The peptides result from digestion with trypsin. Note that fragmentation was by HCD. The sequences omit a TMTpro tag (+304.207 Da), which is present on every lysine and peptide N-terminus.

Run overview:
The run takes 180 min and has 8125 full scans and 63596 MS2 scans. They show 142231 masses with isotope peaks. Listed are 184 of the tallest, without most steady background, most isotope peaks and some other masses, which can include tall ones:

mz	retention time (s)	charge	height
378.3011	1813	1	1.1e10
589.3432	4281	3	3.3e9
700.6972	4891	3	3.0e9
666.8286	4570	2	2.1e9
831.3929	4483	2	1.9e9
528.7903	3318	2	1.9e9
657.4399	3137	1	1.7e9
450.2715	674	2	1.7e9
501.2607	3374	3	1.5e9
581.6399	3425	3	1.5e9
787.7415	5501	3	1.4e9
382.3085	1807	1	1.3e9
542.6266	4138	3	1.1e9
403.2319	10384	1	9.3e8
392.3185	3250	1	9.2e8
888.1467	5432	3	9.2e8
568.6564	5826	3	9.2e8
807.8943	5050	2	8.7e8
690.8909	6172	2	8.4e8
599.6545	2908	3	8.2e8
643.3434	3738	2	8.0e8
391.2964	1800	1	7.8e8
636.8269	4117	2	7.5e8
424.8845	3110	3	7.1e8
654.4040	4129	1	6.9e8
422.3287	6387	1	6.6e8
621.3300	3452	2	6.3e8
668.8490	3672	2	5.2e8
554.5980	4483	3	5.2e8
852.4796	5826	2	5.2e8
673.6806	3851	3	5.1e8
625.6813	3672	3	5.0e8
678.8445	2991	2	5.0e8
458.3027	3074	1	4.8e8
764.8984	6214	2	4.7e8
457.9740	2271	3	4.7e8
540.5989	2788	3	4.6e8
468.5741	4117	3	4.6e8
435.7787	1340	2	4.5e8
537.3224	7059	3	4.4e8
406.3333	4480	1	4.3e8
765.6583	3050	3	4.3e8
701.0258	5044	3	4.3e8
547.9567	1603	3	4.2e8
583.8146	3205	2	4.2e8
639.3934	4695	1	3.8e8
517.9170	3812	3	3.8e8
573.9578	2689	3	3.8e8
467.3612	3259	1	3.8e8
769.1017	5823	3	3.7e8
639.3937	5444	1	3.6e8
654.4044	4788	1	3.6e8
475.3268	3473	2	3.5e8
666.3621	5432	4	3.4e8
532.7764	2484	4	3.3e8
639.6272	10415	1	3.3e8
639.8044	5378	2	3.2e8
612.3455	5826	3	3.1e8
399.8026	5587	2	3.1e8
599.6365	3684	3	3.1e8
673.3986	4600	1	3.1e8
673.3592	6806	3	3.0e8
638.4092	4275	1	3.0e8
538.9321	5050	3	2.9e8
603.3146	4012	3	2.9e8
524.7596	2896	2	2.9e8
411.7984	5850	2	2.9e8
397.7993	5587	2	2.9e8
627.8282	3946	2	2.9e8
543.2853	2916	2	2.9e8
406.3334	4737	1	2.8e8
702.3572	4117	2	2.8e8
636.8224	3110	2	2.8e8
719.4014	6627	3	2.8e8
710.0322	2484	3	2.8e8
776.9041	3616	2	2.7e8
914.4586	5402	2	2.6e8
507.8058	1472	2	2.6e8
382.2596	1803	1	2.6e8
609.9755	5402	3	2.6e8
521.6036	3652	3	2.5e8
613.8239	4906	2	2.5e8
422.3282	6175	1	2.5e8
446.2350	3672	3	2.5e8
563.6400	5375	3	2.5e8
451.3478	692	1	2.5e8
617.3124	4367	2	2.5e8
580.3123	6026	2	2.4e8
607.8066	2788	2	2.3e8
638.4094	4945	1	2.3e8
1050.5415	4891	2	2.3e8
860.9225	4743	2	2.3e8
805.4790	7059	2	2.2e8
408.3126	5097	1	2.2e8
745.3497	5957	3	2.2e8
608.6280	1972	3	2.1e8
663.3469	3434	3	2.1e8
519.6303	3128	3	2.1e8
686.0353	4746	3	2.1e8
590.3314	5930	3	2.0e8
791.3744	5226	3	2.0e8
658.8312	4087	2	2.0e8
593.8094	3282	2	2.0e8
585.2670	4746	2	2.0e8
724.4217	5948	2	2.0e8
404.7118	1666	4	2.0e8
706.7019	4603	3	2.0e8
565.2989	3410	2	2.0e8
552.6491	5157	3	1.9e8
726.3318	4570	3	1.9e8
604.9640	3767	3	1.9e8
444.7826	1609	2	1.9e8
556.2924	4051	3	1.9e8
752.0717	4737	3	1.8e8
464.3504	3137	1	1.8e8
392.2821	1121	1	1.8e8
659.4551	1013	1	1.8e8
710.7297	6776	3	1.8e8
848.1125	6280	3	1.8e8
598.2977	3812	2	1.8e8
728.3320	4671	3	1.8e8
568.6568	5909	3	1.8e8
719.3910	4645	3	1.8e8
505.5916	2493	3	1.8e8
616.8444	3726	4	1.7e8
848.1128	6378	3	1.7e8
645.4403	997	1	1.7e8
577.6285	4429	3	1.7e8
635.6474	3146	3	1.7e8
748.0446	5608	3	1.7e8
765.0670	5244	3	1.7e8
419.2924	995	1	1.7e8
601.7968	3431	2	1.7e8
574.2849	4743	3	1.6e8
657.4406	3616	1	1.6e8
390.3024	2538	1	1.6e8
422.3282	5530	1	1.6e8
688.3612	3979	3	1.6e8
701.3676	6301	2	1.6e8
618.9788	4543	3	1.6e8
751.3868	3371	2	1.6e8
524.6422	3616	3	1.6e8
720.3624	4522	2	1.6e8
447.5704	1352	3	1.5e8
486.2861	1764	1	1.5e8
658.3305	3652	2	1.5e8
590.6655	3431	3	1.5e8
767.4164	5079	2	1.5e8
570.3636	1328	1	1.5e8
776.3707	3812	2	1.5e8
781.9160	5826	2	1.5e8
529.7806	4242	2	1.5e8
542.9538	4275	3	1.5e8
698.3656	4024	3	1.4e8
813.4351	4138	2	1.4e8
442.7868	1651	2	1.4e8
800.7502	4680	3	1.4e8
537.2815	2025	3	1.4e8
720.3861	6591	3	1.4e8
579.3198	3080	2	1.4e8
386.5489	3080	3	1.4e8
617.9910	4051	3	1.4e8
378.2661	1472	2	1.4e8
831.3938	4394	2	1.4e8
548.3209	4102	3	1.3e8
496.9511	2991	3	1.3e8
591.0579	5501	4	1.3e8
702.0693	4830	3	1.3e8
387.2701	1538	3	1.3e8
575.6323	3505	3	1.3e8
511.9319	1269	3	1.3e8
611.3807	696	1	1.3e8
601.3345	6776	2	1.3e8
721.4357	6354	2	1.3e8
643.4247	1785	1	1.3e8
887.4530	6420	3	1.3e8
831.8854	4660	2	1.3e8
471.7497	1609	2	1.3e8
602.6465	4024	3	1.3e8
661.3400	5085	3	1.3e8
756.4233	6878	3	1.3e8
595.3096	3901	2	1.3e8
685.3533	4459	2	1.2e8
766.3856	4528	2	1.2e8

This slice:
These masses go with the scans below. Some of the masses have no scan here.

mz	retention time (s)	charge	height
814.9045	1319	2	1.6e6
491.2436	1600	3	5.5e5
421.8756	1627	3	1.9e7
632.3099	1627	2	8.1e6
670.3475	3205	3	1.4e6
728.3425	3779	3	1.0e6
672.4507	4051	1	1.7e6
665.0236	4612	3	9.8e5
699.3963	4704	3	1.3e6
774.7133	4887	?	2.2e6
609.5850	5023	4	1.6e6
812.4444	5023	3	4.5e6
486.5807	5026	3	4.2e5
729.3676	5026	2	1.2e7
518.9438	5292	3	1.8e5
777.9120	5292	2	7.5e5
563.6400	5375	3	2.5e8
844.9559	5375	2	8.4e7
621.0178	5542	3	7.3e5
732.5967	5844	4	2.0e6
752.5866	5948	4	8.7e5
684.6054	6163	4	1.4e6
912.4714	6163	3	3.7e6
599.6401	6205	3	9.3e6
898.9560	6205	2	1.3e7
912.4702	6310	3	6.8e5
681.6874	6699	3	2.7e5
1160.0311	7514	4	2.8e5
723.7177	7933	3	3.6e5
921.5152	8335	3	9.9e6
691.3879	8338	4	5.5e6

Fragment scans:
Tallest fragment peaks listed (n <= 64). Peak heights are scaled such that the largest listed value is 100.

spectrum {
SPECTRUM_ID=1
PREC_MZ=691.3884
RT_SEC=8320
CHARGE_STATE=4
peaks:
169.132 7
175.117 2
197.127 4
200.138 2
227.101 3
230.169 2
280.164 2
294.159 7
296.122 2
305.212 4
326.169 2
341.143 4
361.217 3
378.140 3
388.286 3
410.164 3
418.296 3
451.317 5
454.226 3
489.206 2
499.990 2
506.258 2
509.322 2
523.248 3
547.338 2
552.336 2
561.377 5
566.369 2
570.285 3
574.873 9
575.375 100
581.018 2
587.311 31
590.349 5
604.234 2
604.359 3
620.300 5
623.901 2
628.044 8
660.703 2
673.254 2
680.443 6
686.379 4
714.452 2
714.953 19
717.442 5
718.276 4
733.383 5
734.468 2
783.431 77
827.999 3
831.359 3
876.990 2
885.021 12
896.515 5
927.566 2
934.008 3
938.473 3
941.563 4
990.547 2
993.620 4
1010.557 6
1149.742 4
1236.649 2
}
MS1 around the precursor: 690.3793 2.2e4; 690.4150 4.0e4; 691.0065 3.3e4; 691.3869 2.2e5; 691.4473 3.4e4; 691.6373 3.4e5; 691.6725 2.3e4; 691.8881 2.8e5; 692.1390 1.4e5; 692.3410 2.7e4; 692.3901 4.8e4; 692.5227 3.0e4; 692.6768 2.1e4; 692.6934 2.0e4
Matched peaks:
- 175.12: y1
- 361.22: y3
- 587.31: y5
- 294.16: y5^2+
- 686.38: y6
- 783.43: y7
- 896.52: y8
- 1010.56: y9
- 1236.65: y11
- 418.30: b1
- 547.34: b2
- 604.36: b3
- 717.44: b4
- 1149.74: b5
- 575.38: b5^2+
- 623.90: b6^2+
- 680.44: b7^2+
- 876.99: b10^2+
- 934.01: b11^2+
- 990.55: b12^2+
- 570.29: y5-NH3
- 566.37: b5-H2O^2+
- 714.95: b8-H3PO4^2+
- 828.00: b10-H3PO4^2+
- 885.02: b11-H3PO4^2+
- 941.56: b12-H3PO4^2+
- 169.13: internal-PV-CO
- 197.13: internal-PV
- 227.10: internal-PE
- 326.17: internal-VPE
- 341.14: internal-PEN
- 378.14: internal-PLS(+79.97)
- 454.23: internal-PENL
- 604.23: internal-PLS(+79.97)PE
- 718.28: internal-PLS(+79.97)PEN
- 305.21: tag ion
Leading candidate: LEGLKPLS(+79.97)PENLPVPEVSR
Estimated confidence: 99%

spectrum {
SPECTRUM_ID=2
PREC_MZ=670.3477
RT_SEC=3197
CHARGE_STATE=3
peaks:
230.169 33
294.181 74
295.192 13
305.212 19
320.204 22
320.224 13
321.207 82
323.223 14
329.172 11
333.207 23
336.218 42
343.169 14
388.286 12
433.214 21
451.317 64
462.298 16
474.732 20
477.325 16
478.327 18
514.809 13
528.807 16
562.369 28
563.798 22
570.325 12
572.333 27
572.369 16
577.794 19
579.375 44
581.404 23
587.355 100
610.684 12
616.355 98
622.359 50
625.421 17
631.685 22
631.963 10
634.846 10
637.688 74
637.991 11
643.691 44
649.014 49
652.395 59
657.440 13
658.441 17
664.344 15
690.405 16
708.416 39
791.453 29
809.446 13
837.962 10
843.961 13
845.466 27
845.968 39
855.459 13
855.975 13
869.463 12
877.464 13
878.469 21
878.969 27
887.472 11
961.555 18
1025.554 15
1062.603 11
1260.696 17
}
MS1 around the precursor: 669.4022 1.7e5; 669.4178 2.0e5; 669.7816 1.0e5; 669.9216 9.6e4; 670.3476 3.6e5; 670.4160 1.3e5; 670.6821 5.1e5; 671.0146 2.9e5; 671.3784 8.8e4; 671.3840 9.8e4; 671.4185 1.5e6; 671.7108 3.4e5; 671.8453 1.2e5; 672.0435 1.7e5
Matched peaks:
- 451.32: y1
- 579.38: y2
- 708.42: y3
- 855.46: y4
- 1025.55: y6
- 343.17: b3^2+
- 577.79: b8^2+
- 690.41: y3-H2O
- 791.45: y4-CH4SO
- 961.56: y6-CH4SO
- 1062.60: y7-CH4SO
- 1260.70: y9-CH4SO
- 587.36: b3-H3PO4
- 294.18: b3-H3PO4^2+
- 433.21: b5-H2O^2+
- 528.81: b8-H3PO4^2+
- 637.69: parent-H3PO4^3+
- 649.01: parent-CH4SO^3+
- 664.34: parent-H2O^3+
- 305.21: tag ion
Leading candidate: RGS(+79.97)PTTGLM(+15.99)EQK
Estimated confidence: 98%

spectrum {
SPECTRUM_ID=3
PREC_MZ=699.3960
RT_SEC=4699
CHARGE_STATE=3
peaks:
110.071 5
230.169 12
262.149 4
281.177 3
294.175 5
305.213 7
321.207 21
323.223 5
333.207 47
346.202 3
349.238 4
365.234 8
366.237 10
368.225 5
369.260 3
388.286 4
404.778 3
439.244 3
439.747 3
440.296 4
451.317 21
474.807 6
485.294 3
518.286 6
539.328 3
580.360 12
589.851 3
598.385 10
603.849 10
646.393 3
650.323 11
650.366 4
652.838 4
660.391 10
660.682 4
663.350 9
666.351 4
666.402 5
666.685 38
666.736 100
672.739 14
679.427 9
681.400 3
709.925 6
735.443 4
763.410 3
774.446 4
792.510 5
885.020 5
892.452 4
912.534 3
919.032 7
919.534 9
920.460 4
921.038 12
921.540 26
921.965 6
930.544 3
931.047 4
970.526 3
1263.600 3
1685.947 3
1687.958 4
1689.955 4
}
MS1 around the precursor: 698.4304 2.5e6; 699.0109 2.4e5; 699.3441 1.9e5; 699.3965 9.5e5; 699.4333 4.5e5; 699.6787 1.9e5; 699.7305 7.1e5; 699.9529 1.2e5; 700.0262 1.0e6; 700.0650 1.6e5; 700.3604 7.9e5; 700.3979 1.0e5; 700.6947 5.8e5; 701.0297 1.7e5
Matched peaks:
- 451.32: y1
- 580.36: y2
- 679.43: y3
- 792.51: y4
- 369.26: b1^2+
- 404.78: b2^2+
- 440.30: b3^2+
- 652.84: b6^2+
- 474.81: b4-H3PO4^2+
- 539.33: b5-H3PO4^2+
- 603.85: b6-H3PO4^2+
- 660.39: b7-H3PO4^2+
- 709.93: b8-H3PO4^2+
- 774.45: b9-H3PO4^2+
- 666.74: parent-H3PO4^3+
- 305.21: tag ion
Leading candidate: KAAS(+79.97)EELVEK
Estimated confidence: 99%

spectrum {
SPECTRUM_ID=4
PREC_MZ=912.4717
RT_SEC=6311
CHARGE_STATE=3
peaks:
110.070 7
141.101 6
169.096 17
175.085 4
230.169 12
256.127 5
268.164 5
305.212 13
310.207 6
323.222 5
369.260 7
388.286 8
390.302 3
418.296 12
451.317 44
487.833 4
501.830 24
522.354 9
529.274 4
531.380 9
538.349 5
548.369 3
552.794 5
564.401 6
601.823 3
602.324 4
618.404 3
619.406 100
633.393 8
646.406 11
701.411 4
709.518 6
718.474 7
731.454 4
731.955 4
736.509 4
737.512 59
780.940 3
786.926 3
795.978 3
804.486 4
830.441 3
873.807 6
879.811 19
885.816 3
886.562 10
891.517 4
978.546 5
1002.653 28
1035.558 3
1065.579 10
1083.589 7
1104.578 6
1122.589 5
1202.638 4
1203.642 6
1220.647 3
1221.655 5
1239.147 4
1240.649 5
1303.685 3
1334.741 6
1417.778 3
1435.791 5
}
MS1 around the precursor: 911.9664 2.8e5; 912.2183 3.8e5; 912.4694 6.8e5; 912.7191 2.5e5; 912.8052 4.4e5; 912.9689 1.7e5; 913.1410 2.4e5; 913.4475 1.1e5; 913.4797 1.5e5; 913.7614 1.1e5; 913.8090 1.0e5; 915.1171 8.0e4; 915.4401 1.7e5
Matched peaks:
- 451.32: y1
- 564.40: y2
- 418.30: b1
- 531.38: b2
- 646.41: b3
- 1035.56: b8
- 1122.59: b9
- 1221.66: b10
- 1334.74: b11
- 1435.79: b12
- 786.93: b13^2+
- 830.44: b14^2+
- 804.49: y5-H3PO4
- 891.52: y6-H3PO4
- 978.55: y7-H3PO4
- 1065.58: y8-H3PO4
- 1202.64: y9-H3PO4
- 601.82: y9-H3PO4^2+
- 1303.69: y10-H3PO4
- 1104.58: b9-H2O
- 1203.64: b10-H2O
- 1417.78: b12-H2O
- 390.30: a1
- 879.81: parent-H3PO4^3+
- 110.07: immonium H
- 305.21: tag ion
- 602.32: y9-H3PO4^2+ isotope
Leading candidate: LIDSSGSASVLTHSSSGNS(+79.97)LK
Estimated confidence: 80%
Runners-up: LIDSSGSASVLTHSSS(+79.97)GNSLK (10%)

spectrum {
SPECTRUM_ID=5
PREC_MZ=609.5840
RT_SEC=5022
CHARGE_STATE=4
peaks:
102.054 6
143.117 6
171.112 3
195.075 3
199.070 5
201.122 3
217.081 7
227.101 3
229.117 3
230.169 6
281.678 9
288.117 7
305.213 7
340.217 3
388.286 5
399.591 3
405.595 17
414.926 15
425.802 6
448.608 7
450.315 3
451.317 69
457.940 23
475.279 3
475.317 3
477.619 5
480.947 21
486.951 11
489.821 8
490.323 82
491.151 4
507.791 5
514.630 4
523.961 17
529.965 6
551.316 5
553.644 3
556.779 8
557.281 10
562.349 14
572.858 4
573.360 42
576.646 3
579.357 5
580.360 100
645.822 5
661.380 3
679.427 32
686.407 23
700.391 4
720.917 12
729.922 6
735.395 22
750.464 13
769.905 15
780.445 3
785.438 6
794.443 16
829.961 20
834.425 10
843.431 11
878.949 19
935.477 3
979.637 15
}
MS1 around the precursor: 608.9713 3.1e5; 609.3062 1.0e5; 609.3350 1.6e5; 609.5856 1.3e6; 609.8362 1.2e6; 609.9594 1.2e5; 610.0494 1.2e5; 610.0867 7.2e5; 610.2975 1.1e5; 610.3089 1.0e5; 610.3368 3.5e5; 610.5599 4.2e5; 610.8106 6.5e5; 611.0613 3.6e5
Matched peaks:
- 451.32: y1
- 580.36: y2
- 679.43: y3
- 340.22: y3^2+
- 750.46: y4
- 425.80: b2^2+
- 979.64: b3
- 490.32: b3^2+
- 735.40: b7^2+
- 843.43: b9^2+
- 878.95: b10^2+
- 562.35: y2-H2O
- 281.68: y2-H2O^2+
- 573.36: b5-H3PO4^2+
- 686.41: b7-H3PO4^2+
- 729.92: b8-H3PO4^2+
- 769.91: b8-H2O^2+
- 794.44: b9-H3PO4^2+
- 834.43: b9-H2O^2+
- 829.96: b10-H3PO4^2+
- 143.12: internal-AV-CO
- 171.11: internal-AV
- 199.07: internal-ES-H2O
- 201.12: internal-VE-CO
- 217.08: internal-ES
- 227.10: internal-EP
- 229.12: internal-VE
- 288.12: internal-SEA
- 491.15: internal-EPS(+79.97)P
- 102.05: immonium E
- 305.21: tag ion
Leading candidate: KLEPS(+79.97)PESEAVEK
Estimated confidence: 98%

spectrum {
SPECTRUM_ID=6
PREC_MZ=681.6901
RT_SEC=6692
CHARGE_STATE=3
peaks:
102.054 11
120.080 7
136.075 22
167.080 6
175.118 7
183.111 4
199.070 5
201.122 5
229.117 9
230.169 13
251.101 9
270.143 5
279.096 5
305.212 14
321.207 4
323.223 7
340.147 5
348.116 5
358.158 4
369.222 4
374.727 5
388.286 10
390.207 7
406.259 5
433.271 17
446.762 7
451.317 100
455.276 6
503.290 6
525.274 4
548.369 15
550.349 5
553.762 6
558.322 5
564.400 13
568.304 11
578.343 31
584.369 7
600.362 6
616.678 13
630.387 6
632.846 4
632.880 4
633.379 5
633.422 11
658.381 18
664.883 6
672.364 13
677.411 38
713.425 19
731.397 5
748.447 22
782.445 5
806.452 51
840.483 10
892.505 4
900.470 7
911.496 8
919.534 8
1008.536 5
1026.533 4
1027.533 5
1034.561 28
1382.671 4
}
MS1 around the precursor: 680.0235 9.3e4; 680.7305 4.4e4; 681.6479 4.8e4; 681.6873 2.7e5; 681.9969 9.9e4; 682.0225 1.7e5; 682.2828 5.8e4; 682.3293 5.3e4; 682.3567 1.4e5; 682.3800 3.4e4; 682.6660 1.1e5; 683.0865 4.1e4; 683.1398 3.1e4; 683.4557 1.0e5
Matched peaks:
- 451.32: y1
- 564.40: y2
- 731.40: y3
- 406.26: b1
- 578.34: b3
- 677.41: b4
- 806.45: b5
- 919.53: b6
- 1034.56: b7
- 633.42: y3-H3PO4
- 748.45: y4-H3PO4
- 374.73: y4-H3PO4^2+
- 1026.53: y6-H3PO4
- 550.35: a3
- 201.12: internal-VE-CO
- 229.12: internal-VE
- 251.10: internal-DY-CO
- 279.10: internal-DY
- 340.15: internal-EID-H2O
- 358.16: internal-EID
- 102.05: immonium E
- 136.08: immonium Y
- 305.21: tag ion
- 1027.53: y6-H3PO4 isotope
Leading candidate: TTAVEIDYDS(+79.97)LK
Estimated confidence: 99%

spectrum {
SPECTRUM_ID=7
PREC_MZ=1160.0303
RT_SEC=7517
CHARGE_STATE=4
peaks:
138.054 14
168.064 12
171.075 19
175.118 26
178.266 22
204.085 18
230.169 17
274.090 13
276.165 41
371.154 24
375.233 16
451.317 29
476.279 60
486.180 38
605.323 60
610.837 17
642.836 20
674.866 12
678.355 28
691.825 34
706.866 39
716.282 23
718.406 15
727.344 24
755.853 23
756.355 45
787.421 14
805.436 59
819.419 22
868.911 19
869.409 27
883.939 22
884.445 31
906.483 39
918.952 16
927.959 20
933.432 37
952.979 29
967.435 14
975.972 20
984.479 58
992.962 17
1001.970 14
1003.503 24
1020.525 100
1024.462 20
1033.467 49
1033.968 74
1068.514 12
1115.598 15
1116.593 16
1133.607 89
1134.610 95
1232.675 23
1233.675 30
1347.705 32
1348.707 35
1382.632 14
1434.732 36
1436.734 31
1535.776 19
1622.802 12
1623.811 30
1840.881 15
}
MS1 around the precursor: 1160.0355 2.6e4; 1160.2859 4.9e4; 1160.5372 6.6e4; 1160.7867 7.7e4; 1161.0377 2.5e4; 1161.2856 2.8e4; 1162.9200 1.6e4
Matched peaks:
- 175.12: y1
- 276.17: y2
- 375.23: y3
- 476.28: y4
- 605.32: y5
- 718.41: y6
- 805.44: y7
- 906.48: y8
- 1020.53: y9
- 1133.61: y10
- 1232.68: y11
- 1347.71: y12
- 1434.73: y13
- 1535.78: y14
- 1622.80: y15
- 1382.63: b6
- 691.83: b6^2+
- 727.34: b7^2+
- 755.85: b8^2+
- 1033.47: b13^2+
- 787.42: y7-H2O
- 1003.50: y9-NH3
- 1115.60: y10-H2O
- 642.84: b6-H3PO4^2+
- 678.36: b7-H3PO4^2+
- 706.87: b8-H3PO4^2+
- 819.42: b10-H3PO4^2+
- 883.94: b11-H3PO4^2+
- 967.44: b12-H2O^2+
- 984.48: b13-H3PO4^2+
- 1024.46: b13-H2O^2+
- 371.15: internal-PSAD
- 486.18: internal-PSADD
- 884.45: b11-H3PO4^2+ isotope
- 1033.97: b13^2+ isotope
- 1116.59: y10-H2O isotope
- 1134.61: y10 isotope
- 1233.68: y11 isotope
- 1348.71: y12 isotope
Leading candidate: KSM(+15.99)S(+79.97)EDAGPQESNPSADDFTSESTSDVLNTSLETVTR
Estimated confidence: 60%
Runners-up: KS(+79.97)M(+15.99)SEDAGPQESNPSADDFTSESTSDVLNTSLETVTR (35%)

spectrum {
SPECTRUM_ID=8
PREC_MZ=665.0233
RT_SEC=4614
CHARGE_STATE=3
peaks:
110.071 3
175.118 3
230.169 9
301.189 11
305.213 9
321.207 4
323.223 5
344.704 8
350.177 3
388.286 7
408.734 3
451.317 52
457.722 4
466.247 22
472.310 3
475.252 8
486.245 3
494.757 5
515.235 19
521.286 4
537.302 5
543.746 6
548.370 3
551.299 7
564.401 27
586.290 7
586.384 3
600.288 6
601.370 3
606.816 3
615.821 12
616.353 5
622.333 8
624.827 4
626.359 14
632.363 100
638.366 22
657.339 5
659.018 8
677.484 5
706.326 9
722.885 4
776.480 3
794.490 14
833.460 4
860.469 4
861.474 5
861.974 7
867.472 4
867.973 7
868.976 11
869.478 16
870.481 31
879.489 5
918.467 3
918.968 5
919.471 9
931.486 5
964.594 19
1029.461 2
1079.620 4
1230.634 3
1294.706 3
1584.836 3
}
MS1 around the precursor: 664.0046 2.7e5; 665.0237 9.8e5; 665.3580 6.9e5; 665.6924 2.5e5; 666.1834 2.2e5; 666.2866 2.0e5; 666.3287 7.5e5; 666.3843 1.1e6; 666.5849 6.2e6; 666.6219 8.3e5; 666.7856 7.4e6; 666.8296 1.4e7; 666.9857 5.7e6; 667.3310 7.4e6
Matched peaks:
- 451.32: y1
- 564.40: y2
- 794.49: y4
- 964.59: y6
- 1079.62: y7
- 1294.71: y9
- 350.18: b3^2+
- 457.72: b5^2+
- 1029.46: b6
- 515.24: b6^2+
- 543.75: b7^2+
- 600.29: b8^2+
- 776.48: y4-H2O
- 601.37: b3-H3PO4
- 301.19: b3-H3PO4^2+
- 344.70: b4-H3PO4^2+
- 408.73: b5-H3PO4^2+
- 931.49: b6-H3PO4
- 466.25: b6-H3PO4^2+
- 494.76: b7-H3PO4^2+
- 551.30: b8-H3PO4^2+
- 1230.63: b9-H3PO4
- 615.82: b9-H3PO4^2+
- 706.33: b10-H2O^2+
- 722.89: b11-H3PO4^2+
- 632.36: parent-H3PO4^3+
- 659.02: parent-H2O^3+
- 305.21: tag ion
Leading candidate: RAS(+79.97)SQDGLETLK
Estimated confidence: 98%

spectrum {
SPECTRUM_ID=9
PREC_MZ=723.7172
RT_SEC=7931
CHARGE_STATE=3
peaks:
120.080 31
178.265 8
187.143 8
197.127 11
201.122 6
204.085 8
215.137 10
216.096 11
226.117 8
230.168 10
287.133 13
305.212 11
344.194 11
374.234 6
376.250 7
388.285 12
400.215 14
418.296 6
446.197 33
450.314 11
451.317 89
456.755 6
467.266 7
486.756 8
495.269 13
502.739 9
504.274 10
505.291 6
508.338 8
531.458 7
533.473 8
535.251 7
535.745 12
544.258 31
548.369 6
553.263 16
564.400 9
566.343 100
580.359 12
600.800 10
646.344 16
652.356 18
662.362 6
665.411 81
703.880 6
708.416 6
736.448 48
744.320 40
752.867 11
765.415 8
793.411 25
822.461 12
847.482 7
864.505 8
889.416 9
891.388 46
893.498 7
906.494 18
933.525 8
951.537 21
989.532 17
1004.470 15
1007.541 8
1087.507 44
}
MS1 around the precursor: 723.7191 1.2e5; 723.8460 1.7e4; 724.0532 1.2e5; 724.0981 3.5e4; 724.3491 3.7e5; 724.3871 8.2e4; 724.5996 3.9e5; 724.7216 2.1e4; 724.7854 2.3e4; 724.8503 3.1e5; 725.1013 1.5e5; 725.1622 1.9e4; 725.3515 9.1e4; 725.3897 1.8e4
Matched peaks:
- 451.32: y1
- 566.34: y2
- 665.41: y3
- 736.45: y4
- 864.51: y5
- 951.54: y6
- 744.32: b4
- 891.39: b5
- 1004.47: b6
- 847.48: y5-NH3
- 933.53: y6-H2O
- 467.27: y6-H2O^2+
- 646.34: b4-H3PO4
- 793.41: b5-H3PO4
- 906.49: b6-H3PO4
- 1007.54: b7-H3PO4
- 1087.51: b7-H2O
- 187.14: internal-LT-CO
- 197.13: internal-LT-H2O
- 201.12: internal-LS
- 215.14: internal-LT
- 216.10: internal-SQ
- 287.13: internal-SQA
- 400.22: internal-LSQA
- 120.08: immonium F
- 305.21: tag ion
Leading candidate: S(+79.97)TGNFLTLSQAVDK
Estimated confidence: 85%
Runners-up: ST(+79.97)GNFLTLSQAVDK (10%)

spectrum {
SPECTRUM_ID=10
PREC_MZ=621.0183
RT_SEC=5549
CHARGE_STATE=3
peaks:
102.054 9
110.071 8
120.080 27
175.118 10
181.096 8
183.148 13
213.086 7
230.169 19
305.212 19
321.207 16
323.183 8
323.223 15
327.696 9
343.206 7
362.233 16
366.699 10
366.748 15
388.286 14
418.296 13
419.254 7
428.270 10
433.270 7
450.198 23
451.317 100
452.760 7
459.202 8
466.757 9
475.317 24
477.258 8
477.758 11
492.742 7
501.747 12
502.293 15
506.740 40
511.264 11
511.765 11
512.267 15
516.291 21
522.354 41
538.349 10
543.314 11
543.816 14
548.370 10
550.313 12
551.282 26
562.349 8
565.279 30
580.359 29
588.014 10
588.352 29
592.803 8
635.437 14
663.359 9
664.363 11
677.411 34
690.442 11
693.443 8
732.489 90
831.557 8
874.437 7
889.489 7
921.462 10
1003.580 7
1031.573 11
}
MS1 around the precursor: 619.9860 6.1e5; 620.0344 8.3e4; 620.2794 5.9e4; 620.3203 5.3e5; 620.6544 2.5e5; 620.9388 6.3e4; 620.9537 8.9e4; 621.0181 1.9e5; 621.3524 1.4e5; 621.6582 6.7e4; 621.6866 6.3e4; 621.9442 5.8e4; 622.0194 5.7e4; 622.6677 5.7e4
Matched peaks:
- 451.32: y1
- 522.35: y2
- 635.44: y3
- 732.49: y4
- 366.75: y4^2+
- 831.56: y5
- 459.20: b5^2+
- 565.28: b7^2+
- 323.18: b3-H3PO4^2+
- 366.70: b4-H3PO4^2+
- 450.20: b5-H2O^2+
- 466.76: b6-H3PO4^2+
- 506.74: b6-H2O^2+
- 1031.57: b7-H3PO4
- 516.29: b7-H3PO4^2+
- 588.35: parent-H3PO4^3+
- 305.21: tag ion
Leading candidate: RDS(+79.97)SSLVPLAK
Estimated confidence: 70%
Runners-up: RDSS(+79.97)SLVPLAK (25%)

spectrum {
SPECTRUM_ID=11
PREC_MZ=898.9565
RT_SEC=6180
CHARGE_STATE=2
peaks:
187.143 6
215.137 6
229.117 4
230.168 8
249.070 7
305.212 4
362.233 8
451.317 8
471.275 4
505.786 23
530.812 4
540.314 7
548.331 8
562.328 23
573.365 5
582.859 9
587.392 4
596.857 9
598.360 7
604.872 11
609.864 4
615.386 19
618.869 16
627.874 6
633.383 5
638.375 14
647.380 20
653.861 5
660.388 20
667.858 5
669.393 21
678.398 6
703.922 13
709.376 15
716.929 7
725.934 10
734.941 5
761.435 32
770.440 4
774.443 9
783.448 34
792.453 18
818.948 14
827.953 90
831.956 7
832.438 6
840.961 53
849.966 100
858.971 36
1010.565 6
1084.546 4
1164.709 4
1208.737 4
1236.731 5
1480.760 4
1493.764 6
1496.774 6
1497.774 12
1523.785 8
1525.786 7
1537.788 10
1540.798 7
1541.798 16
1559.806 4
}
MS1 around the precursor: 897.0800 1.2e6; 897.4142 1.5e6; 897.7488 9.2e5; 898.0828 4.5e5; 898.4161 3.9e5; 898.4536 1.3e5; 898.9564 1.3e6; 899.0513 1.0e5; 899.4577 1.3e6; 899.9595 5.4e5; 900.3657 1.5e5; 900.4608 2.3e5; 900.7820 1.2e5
Matched peaks:
- 249.07: y2
- 362.23: b1
- 615.39: b3
- 471.28: b6^2+
- 667.86: b9^2+
- 832.44: b12^2+
- 1084.55: y10-H3PO4
- 598.36: b3-NH3
- 1010.57: b7-H3PO4
- 505.79: b7-H3PO4^2+
- 562.33: b8-H3PO4^2+
- 1236.73: b9-H3PO4
- 618.87: b9-H3PO4^2+
- 669.39: b10-H3PO4^2+
- 709.38: b10-H2O^2+
- 725.93: b11-H3PO4^2+
- 783.45: b12-H3PO4^2+
- 587.39: a3
- 849.97: parent-H3PO4^2+
- 305.21: tag ion
Leading candidate: GPRPQTS(+79.97)LLTLDD
Estimated confidence: 98%

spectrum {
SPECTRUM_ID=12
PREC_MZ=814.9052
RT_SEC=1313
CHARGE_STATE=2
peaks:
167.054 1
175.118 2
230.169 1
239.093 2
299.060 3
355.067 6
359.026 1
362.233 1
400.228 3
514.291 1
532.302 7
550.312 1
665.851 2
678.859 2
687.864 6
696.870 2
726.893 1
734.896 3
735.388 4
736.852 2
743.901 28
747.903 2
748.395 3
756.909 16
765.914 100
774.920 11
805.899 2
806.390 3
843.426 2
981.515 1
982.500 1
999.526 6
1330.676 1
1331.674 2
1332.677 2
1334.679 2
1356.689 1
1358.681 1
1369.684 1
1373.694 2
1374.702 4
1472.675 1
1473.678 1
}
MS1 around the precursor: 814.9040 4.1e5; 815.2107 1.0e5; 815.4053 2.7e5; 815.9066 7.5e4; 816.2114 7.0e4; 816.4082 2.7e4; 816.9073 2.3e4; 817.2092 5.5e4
Matched peaks:
- 175.12: y1
- 400.23: y3
- 999.53: y9
- 362.23: b1
- 981.52: y9-H2O
- 982.50: y9-NH3
- 532.30: b3-H3PO4
- 678.86: b11-H3PO4^2+
- 765.91: parent-H3PO4^2+
- 805.90: parent-H2O^2+
- 806.39: parent-NH3^2+
Leading candidate: GTS(+79.97)PSSATRPQR
Estimated confidence: 45%
Runners-up: anything else (55%)

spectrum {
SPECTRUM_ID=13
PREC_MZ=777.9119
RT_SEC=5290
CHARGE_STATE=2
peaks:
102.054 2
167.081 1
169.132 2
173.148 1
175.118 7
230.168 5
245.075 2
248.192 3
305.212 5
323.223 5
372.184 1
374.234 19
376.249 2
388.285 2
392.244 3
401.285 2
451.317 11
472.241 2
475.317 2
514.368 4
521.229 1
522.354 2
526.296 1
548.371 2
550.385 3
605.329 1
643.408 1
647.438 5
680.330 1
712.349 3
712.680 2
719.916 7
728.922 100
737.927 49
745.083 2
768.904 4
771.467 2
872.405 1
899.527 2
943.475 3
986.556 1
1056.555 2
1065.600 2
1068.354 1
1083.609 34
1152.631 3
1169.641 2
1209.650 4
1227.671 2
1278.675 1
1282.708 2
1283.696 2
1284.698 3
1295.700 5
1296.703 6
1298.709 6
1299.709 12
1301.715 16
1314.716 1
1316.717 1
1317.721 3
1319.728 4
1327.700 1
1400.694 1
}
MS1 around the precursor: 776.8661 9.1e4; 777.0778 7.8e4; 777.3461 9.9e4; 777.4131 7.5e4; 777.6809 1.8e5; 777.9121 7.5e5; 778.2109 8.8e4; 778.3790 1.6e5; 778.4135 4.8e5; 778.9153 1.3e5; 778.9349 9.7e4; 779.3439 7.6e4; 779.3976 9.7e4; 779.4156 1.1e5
Matched peaks:
- 175.12: y1
- 401.29: y3
- 514.37: y4
- 643.41: y5
- 771.47: y6
- 899.53: y7
- 986.56: y8
- 1083.61: y9
- 1065.60: y9-H2O
- 943.48: b6-H3PO4
- 1056.56: b7-H3PO4
- 1169.64: b8-H3PO4
- 728.92: parent-H3PO4^2+
- 768.90: parent-H2O^2+
- 102.05: immonium E
- 305.21: tag ion
Leading candidate: S(+79.97)PSQQEILLR
Estimated confidence: 99%

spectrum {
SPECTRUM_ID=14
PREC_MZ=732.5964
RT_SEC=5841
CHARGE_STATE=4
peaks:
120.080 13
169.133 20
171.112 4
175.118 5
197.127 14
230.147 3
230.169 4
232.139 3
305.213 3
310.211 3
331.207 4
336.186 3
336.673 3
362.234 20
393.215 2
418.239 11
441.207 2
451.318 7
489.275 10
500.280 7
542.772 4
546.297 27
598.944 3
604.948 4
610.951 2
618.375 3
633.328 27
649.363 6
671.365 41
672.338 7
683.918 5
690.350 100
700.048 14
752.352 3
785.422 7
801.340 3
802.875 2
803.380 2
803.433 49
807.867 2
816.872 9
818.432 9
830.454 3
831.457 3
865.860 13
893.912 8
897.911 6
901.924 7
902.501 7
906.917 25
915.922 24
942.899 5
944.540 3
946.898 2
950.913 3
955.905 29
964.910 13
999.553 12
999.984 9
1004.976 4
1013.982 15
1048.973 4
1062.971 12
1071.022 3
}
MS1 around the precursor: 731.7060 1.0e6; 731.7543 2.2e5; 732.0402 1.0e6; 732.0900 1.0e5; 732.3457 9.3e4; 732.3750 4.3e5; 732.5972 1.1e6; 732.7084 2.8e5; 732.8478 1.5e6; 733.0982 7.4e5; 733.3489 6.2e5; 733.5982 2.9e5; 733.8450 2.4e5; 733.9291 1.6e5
Matched peaks:
- 175.12: y1
- 232.14: y2
- 331.21: y3
- 418.24: y4
- 489.28: y5
- 546.30: y6
- 633.33: y7
- 690.35: y8
- 803.43: y9
- 902.50: y10
- 999.55: y11
- 500.28: y11^2+
- 362.23: b1
- 671.37: b4
- 818.43: b5
- 801.34: b11^2+
- 865.86: b12^2+
- 964.91: b14^2+
- 1062.97: b16^2+
- 672.34: y8-H2O
- 336.67: y8-H2O^2+
- 785.42: y9-H2O
- 393.22: y9-H2O^2+
- 752.35: b11-H3PO4^2+
- 816.87: b12-H3PO4^2+
- 915.92: b14-H3PO4^2+
- 955.91: b14-H2O^2+
- 1013.98: b16-H3PO4^2+
- 169.13: internal-PV-CO
- 171.11: internal-LG
- 197.13: internal-PV
- 310.21: internal-PVL
- 120.08: immonium F
- 305.21: tag ion
Leading candidate: GPPDFS(+79.97)SDEEREPTPVLGSGASVGR
Estimated confidence: 50%
Runners-up: GPPDFSS(+79.97)DEEREPTPVLGSGASVGR (45%)

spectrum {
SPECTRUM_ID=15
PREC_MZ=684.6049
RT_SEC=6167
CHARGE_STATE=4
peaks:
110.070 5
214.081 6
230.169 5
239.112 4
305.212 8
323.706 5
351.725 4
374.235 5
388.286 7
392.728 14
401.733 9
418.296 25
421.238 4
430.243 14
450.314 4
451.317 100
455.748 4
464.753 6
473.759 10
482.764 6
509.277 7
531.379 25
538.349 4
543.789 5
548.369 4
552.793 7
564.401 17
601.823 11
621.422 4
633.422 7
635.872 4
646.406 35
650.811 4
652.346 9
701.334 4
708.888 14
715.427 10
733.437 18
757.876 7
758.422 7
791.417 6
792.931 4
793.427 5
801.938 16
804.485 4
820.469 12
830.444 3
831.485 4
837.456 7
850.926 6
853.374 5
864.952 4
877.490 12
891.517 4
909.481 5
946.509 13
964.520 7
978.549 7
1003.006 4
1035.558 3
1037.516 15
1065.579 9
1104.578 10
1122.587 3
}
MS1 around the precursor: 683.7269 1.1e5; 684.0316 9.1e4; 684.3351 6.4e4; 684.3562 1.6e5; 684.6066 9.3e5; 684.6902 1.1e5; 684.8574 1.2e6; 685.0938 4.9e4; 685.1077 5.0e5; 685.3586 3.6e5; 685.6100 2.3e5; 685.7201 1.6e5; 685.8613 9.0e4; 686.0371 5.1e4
Matched peaks:
- 451.32: y1
- 564.40: y2
- 650.81: y9^2+
- 701.33: y10^2+
- 757.88: y11^2+
- 850.93: y13^2+
- 418.30: b1
- 531.38: b2
- 646.41: b3
- 733.44: b4
- 820.47: b5
- 877.49: b6
- 964.52: b7
- 1035.56: b8
- 1122.59: b9
- 830.44: b14^2+
- 1003.01: b18^2+
- 633.42: y3-H3PO4
- 374.24: y4-H3PO4^2+
- 804.49: y5-H3PO4
- 891.52: y6-H3PO4
- 978.55: y7-H3PO4
- 1065.58: y8-H3PO4
- 601.82: y9-H3PO4^2+
- 652.35: y10-H3PO4^2+
- 708.89: y11-H3PO4^2+
- 758.42: y12-H3PO4^2+
- 801.94: y13-H3PO4^2+
- 837.46: y14-H3PO4^2+
- 909.48: y16-H3PO4^2+
- 715.43: b4-H2O
- 946.51: b7-H2O
- 1104.58: b9-H2O
- 864.95: b15-H2O^2+
- 1037.52: b19-H3PO4^2+
- 239.11: internal-TH
- 110.07: immonium H
- 305.21: tag ion
Leading candidate: LIDSSGSASVLTHSSSGNS(+79.97)LK
Estimated confidence: 98%

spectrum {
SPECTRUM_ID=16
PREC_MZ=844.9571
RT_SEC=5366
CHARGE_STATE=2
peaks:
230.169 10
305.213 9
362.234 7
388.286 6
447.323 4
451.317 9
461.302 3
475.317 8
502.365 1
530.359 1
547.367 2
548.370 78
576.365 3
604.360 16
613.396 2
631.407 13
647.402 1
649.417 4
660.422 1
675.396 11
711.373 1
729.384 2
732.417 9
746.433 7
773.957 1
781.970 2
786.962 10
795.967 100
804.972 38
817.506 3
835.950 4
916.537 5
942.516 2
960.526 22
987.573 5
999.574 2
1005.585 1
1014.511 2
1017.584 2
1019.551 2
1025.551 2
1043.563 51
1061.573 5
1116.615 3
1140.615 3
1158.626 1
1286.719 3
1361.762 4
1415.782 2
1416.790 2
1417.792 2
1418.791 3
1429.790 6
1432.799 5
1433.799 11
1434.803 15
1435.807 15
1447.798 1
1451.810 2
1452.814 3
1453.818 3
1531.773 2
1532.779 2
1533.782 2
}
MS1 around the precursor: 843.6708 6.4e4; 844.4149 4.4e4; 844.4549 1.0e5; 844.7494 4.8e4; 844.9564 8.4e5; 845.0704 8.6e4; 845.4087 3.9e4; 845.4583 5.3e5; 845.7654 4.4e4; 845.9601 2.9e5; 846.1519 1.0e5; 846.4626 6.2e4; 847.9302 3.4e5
Matched peaks:
- 451.32: y1
- 548.37: y2
- 729.38: y3
- 1014.51: y6
- 362.23: b1
- 475.32: b2
- 604.36: b3
- 675.40: b4
- 732.42: b5
- 960.53: b7
- 530.36: y2-H2O
- 631.41: y3-H3PO4
- 711.37: y3-H2O
- 746.43: y4-H3PO4
- 916.54: y6-H3PO4
- 987.57: y7-H3PO4
- 1116.62: y8-H3PO4
- 942.52: b7-H2O
- 1043.56: b8-H3PO4
- 1140.62: b9-H3PO4
- 447.32: a2
- 576.37: a3
- 647.40: a4
- 795.97: parent-H3PO4^2+
- 835.95: parent-H2O^2+
- 305.21: tag ion
Leading candidate: GLEAGLDT(+79.97)PK
Estimated confidence: 99%

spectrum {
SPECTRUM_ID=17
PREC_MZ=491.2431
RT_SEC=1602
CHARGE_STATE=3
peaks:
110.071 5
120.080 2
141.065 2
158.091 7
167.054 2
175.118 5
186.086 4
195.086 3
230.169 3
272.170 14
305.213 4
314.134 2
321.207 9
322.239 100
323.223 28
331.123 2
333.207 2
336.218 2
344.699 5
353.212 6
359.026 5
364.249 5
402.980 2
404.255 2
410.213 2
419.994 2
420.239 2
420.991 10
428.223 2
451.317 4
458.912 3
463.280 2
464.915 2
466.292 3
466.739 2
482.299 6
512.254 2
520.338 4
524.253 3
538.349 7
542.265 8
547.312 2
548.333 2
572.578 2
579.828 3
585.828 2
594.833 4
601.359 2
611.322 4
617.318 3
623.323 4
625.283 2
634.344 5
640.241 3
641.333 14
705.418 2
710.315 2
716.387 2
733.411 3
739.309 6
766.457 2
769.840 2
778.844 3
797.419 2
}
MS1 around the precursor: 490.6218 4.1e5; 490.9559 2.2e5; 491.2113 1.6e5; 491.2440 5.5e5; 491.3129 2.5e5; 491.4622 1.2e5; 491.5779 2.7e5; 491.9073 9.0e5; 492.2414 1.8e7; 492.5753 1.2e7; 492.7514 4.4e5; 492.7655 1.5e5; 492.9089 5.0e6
Matched peaks:
- 175.12: y1
- 272.17: y2
- 640.24: y5
- 739.31: y6
- 634.34: b4
- 733.41: b5
- 158.09: y1-NH3
- 428.22: y4-H3PO4
- 542.27: y5-H3PO4
- 641.33: y6-H3PO4
- 797.42: y8-H3PO4
- 617.32: b4-NH3
- 716.39: b5-NH3
- 705.42: a5
- 305.21: tag ion
Leading candidate: NASGVVNSS(+79.97)PR
Estimated confidence: 85%
Runners-up: NASGVVNS(+79.97)SPR (10%)

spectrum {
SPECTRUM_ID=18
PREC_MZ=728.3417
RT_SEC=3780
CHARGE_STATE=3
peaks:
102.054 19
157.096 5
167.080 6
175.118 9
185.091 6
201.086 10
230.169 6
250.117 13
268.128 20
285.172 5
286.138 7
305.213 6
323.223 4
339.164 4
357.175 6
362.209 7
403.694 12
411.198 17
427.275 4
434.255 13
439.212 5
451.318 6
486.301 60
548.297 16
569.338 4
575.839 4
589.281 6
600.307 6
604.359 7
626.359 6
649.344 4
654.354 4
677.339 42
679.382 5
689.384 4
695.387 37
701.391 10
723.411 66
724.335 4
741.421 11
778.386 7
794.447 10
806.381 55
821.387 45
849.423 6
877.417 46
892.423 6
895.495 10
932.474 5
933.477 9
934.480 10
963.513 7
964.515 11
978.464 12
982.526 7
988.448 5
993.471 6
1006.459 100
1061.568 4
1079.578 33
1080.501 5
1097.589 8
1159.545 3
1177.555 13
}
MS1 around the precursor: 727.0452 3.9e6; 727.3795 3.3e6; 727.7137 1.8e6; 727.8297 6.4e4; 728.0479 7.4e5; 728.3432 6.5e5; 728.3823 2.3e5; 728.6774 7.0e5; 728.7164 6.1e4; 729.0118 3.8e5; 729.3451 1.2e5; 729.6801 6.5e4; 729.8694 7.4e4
Matched peaks:
- 175.12: y1
- 486.30: y4
- 724.34: y6
- 821.39: y7
- 411.20: y7^2+
- 892.42: y8
- 993.47: y9
- 1080.50: y10
- 1177.56: y11
- 589.28: y11^2+
- 434.26: b1
- 548.30: b2
- 677.34: b3
- 806.38: b4
- 877.42: b5
- 1006.46: b6
- 569.34: y5-H3PO4
- 285.17: y5-H3PO4^2+
- 626.36: y6-H3PO4
- 723.41: y7-H3PO4
- 362.21: y7-H3PO4^2+
- 794.45: y8-H3PO4
- 895.50: y9-H3PO4
- 982.53: y10-H3PO4
- 1079.58: y11-H3PO4
- 1159.55: y11-H2O
- 988.45: b6-H2O
- 649.34: a3
- 778.39: a4
- 849.42: a5
- 978.46: a6
- 157.10: internal-PS-CO
- 167.08: internal-PS-H2O
- 185.09: internal-PS
- 201.09: internal-EA
- 268.13: internal-PST-H2O
- 286.14: internal-PST
- 357.18: internal-PSTA
- 102.05: immonium E
- 305.21: tag ion
Leading candidate: ENEEAEPSTAPGT(+79.97)PTLR
Estimated confidence: 99%

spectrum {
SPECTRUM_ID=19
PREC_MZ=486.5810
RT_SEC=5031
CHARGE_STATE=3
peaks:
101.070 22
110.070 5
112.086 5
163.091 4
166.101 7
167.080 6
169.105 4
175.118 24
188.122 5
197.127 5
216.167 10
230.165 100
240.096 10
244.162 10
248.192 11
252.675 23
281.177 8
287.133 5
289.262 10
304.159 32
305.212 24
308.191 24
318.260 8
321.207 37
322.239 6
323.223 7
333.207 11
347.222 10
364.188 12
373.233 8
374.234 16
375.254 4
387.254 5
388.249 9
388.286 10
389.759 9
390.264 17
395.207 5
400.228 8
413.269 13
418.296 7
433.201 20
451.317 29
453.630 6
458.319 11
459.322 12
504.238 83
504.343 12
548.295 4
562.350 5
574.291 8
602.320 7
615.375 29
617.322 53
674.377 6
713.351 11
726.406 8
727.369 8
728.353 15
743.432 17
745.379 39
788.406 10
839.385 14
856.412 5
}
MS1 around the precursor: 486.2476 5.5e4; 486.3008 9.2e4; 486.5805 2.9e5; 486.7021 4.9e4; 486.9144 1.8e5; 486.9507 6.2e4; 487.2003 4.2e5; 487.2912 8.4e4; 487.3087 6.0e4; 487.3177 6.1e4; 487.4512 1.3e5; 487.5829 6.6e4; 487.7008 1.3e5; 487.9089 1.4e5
Matched peaks:
- 175.12: y1
- 304.16: y2
- 433.20: y3
- 504.24: y4
- 617.32: y5
- 745.38: y6
- 713.35: b3
- 287.13: y2-NH3
- 727.37: y6-H2O
- 728.35: y6-NH3
- 364.19: y6-H2O^2+
- 856.41: y7-NH3
- 615.38: b3-H3PO4
- 743.43: b4-H3PO4
- 101.07: immonium Q
- 112.09: immonium R-NH3
- 305.21: tag ion
Leading candidate: S(+79.97)LQQLAEER
Estimated confidence: 99%

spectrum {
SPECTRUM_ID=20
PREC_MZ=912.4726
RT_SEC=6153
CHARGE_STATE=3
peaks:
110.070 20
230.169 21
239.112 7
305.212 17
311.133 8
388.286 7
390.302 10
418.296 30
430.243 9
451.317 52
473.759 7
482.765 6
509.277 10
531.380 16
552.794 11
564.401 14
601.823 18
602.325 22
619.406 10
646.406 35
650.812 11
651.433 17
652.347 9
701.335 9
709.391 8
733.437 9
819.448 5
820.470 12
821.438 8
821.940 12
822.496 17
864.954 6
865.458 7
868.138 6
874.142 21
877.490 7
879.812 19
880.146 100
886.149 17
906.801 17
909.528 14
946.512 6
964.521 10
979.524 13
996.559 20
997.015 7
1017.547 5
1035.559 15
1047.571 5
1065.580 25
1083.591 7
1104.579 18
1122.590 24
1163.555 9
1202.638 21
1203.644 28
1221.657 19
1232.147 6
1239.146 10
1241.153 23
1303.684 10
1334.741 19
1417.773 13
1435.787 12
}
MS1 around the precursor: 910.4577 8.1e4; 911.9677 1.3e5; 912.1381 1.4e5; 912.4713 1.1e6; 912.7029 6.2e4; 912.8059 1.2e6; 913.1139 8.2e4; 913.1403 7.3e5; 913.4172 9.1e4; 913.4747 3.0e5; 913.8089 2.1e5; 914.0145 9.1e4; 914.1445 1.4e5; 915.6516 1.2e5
Same neutral mass as scan 15, at another charge and at about the same time. A modification may sit on another residue here, which would move the fragments between the two sites. Recurring here: that scan's b6, b7, b8, b9, y1, y2, y9^2+ and y10^2+.
Matched peaks:
- 451.32: y1
- 564.40: y2
- 651.43: y3
- 822.50: y5
- 909.53: y6
- 996.56: y7
- 1163.56: y8
- 650.81: y9^2+
- 701.34: y10^2+
- 418.30: b1
- 531.38: b2
- 646.41: b3
- 733.44: b4
- 820.47: b5
- 877.49: b6
- 964.52: b7
- 1035.56: b8
- 1122.59: b9
- 1221.66: b10
- 1334.74: b11
- 1435.79: b12
- 979.52: y7-NH3
- 1065.58: y8-H3PO4
- 1202.64: y9-H3PO4
- 601.82: y9-H3PO4^2+
- 1303.68: y10-H3PO4
- 652.35: y10-H3PO4^2+
- 946.51: b7-H2O
- 1017.55: b8-H2O
- 1104.58: b9-H2O
- 1203.64: b10-H2O
- 1417.77: b12-H2O
- 821.44: b14-H3PO4^2+
- 864.95: b15-H3PO4^2+
- 390.30: a1
- 879.81: parent-H3PO4^3+
- 906.80: parent-NH3^3+
- 239.11: internal-TH
- 110.07: immonium H
- 305.21: tag ion
- 602.33: y9-H3PO4^2+ isotope
- 821.94: b14-H3PO4^2+ isotope
- 865.46: b15-H3PO4^2+ isotope
Leading candidate: LIDSSGSASVLTHS(+79.97)SSGNSLK
Estimated confidence: 98%

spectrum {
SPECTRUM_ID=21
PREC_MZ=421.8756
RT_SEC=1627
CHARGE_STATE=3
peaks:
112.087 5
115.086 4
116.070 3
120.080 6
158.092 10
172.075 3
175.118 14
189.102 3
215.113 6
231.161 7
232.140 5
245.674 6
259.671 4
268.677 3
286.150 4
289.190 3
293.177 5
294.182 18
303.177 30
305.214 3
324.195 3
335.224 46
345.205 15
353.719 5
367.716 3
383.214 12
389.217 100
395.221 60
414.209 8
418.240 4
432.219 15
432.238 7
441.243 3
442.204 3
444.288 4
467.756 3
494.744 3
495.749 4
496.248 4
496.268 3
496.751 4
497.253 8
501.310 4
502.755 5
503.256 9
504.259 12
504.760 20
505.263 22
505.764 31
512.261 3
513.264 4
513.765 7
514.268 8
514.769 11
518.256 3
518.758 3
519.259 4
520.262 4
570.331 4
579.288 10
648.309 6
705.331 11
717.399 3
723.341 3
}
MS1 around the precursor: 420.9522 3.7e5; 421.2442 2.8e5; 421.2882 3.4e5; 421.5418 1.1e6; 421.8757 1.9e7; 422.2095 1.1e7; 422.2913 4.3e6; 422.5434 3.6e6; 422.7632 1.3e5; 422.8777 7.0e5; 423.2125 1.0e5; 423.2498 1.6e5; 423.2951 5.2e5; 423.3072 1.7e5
Matched peaks:
- 175.12: y1
- 232.14: y2
- 303.18: y3
- 432.22: y4
- 579.29: y5
- 231.16: b1^2+
- 259.67: b2^2+
- 158.09: y1-NH3
- 215.11: y2-NH3
- 286.15: y3-NH3
- 414.21: y4-H2O
- 648.31: y6-H3PO4
- 705.33: y7-H3PO4
- 501.31: b2-NH3
- 294.18: b3-H3PO4^2+
- 367.72: b4-H3PO4^2+
- 432.24: b5-H3PO4^2+
- 467.76: b6-H3PO4^2+
- 496.27: b7-H3PO4^2+
- 389.22: parent-H3PO4^3+
- 112.09: immonium R-NH3
- 120.08: immonium F
- 305.21: tag ion
Leading candidate: RGS(+79.97)FEAGR
Estimated confidence: 99%

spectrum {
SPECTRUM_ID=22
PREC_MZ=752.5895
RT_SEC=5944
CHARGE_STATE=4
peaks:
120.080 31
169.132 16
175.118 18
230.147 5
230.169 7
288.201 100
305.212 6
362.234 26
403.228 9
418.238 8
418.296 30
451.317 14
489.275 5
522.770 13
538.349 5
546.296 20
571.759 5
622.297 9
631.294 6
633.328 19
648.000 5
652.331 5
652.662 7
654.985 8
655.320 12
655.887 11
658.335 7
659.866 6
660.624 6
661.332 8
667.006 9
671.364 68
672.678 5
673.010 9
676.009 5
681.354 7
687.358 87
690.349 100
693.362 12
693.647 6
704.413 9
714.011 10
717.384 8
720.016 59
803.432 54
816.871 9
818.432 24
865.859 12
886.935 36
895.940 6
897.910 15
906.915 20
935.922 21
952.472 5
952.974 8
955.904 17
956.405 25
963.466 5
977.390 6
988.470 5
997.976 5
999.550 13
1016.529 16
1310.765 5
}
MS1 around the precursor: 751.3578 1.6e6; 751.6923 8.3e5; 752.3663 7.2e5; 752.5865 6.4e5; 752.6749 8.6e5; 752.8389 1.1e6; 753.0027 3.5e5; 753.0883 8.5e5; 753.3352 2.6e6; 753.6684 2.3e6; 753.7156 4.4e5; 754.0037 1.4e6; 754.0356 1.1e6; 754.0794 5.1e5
Matched peaks:
- 175.12: y1
- 418.24: y4
- 489.28: y5
- 546.30: y6
- 633.33: y7
- 690.35: y8
- 803.43: y9
- 999.55: y11
- 362.23: b1
- 671.36: b4
- 818.43: b5
- 865.86: b12^2+
- 816.87: b12-H3PO4^2+
- 955.90: b14-H3PO4^2+
- 120.08: immonium F
- 305.21: tag ion
- 956.41: b14-H3PO4^2+ isotope
Leading candidate: GPPDFS(+79.97)SDEEREPT(+79.97)PVLGSGASVGR
Estimated confidence: 50%
Runners-up: GPPDFSS(+79.97)DEEREPT(+79.97)PVLGSGASVGR (45%)

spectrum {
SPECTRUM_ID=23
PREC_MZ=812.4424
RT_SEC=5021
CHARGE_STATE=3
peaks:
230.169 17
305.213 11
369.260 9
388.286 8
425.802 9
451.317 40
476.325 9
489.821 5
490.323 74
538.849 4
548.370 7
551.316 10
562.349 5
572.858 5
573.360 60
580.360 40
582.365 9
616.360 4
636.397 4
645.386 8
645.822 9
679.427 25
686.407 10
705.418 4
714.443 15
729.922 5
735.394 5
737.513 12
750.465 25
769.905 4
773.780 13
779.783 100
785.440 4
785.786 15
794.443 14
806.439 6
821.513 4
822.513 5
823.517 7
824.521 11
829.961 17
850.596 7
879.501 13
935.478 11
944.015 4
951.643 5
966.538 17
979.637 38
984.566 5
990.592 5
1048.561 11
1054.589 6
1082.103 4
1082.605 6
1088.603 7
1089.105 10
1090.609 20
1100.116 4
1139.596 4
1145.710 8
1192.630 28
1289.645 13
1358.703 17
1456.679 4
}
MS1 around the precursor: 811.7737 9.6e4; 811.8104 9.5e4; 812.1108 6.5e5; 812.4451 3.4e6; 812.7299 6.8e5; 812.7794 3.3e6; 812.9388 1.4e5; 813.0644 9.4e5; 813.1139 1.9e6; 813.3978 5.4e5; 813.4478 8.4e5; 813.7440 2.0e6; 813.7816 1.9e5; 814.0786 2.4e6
The same neutral mass as scan 5, in a different charge state and at about the same time. The peaks in common include that scan's b2^2+, b3, b3^2+, b7^2+, y1, y2, y3 and y4.
Matched peaks:
- 451.32: y1
- 580.36: y2
- 679.43: y3
- 750.47: y4
- 879.50: y5
- 966.54: y6
- 1192.63: y8
- 1456.68: y10
- 737.51: b1
- 369.26: b1^2+
- 850.60: b2
- 425.80: b2^2+
- 979.64: b3
- 490.32: b3^2+
- 538.85: b4^2+
- 735.39: b7^2+
- 562.35: y2-H2O
- 1358.70: y10-H3PO4
- 1145.71: b5-H3PO4
- 573.36: b5-H3PO4^2+
- 686.41: b7-H3PO4^2+
- 729.92: b8-H3PO4^2+
- 769.91: b8-H2O^2+
- 794.44: b9-H3PO4^2+
- 829.96: b10-H3PO4^2+
- 944.02: b12-H3PO4^2+
- 951.64: a3
- 779.78: parent-H3PO4^3+
- 806.44: parent-H2O^3+
- 305.21: tag ion
Leading candidate: KLEPS(+79.97)PESEAVEK
Estimated confidence: 99%

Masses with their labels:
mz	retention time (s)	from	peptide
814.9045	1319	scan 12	GTS(+79.97)PSSATRPQR (only a guess)
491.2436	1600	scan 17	NASGVVNSS(+79.97)PR (site uncertain)
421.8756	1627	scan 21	RGS(+79.97)FEAGR
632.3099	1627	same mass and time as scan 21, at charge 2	RGS(+79.97)FEAGR
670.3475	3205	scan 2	RGS(+79.97)PTTGLM(+15.99)EQK
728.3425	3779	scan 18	ENEEAEPSTAPGT(+79.97)PTLR
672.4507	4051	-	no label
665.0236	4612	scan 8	RAS(+79.97)SQDGLETLK
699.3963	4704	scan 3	KAAS(+79.97)EELVEK
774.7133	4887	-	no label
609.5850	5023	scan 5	KLEPS(+79.97)PESEAVEK
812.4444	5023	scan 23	KLEPS(+79.97)PESEAVEK
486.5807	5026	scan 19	S(+79.97)LQQLAEER
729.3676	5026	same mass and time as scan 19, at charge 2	S(+79.97)LQQLAEER
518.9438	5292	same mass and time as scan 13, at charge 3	S(+79.97)PSQQEILLR
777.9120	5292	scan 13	S(+79.97)PSQQEILLR
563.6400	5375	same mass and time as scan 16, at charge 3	GLEAGLDT(+79.97)PK
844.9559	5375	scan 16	GLEAGLDT(+79.97)PK
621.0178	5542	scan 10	RDS(+79.97)SSLVPLAK (site uncertain)
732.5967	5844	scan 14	GPPDFS(+79.97)SDEEREPTPVLGSGASVGR (site uncertain)
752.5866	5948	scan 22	GPPDFS(+79.97)SDEEREPT(+79.97)PVLGSGASVGR (site uncertain)
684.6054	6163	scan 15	LIDSSGSASVLTHSSSGNS(+79.97)LK
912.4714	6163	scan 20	LIDSSGSASVLTHS(+79.97)SSGNSLK
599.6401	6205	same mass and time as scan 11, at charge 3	GPRPQTS(+79.97)LLTLDD
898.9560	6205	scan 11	GPRPQTS(+79.97)LLTLDD
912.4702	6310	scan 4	LIDSSGSASVLTHSSSGNS(+79.97)LK (site uncertain)
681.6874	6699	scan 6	TTAVEIDYDS(+79.97)LK
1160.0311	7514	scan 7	KSM(+15.99)S(+79.97)EDAGPQESNPSADDFTSESTSDVLNTSLETVTR (site uncertain)
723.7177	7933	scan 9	S(+79.97)TGNFLTLSQAVDK (site uncertain)
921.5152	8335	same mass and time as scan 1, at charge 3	LEGLKPLS(+79.97)PENLPVPEVSR
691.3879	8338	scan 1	LEGLKPLS(+79.97)PENLPVPEVSR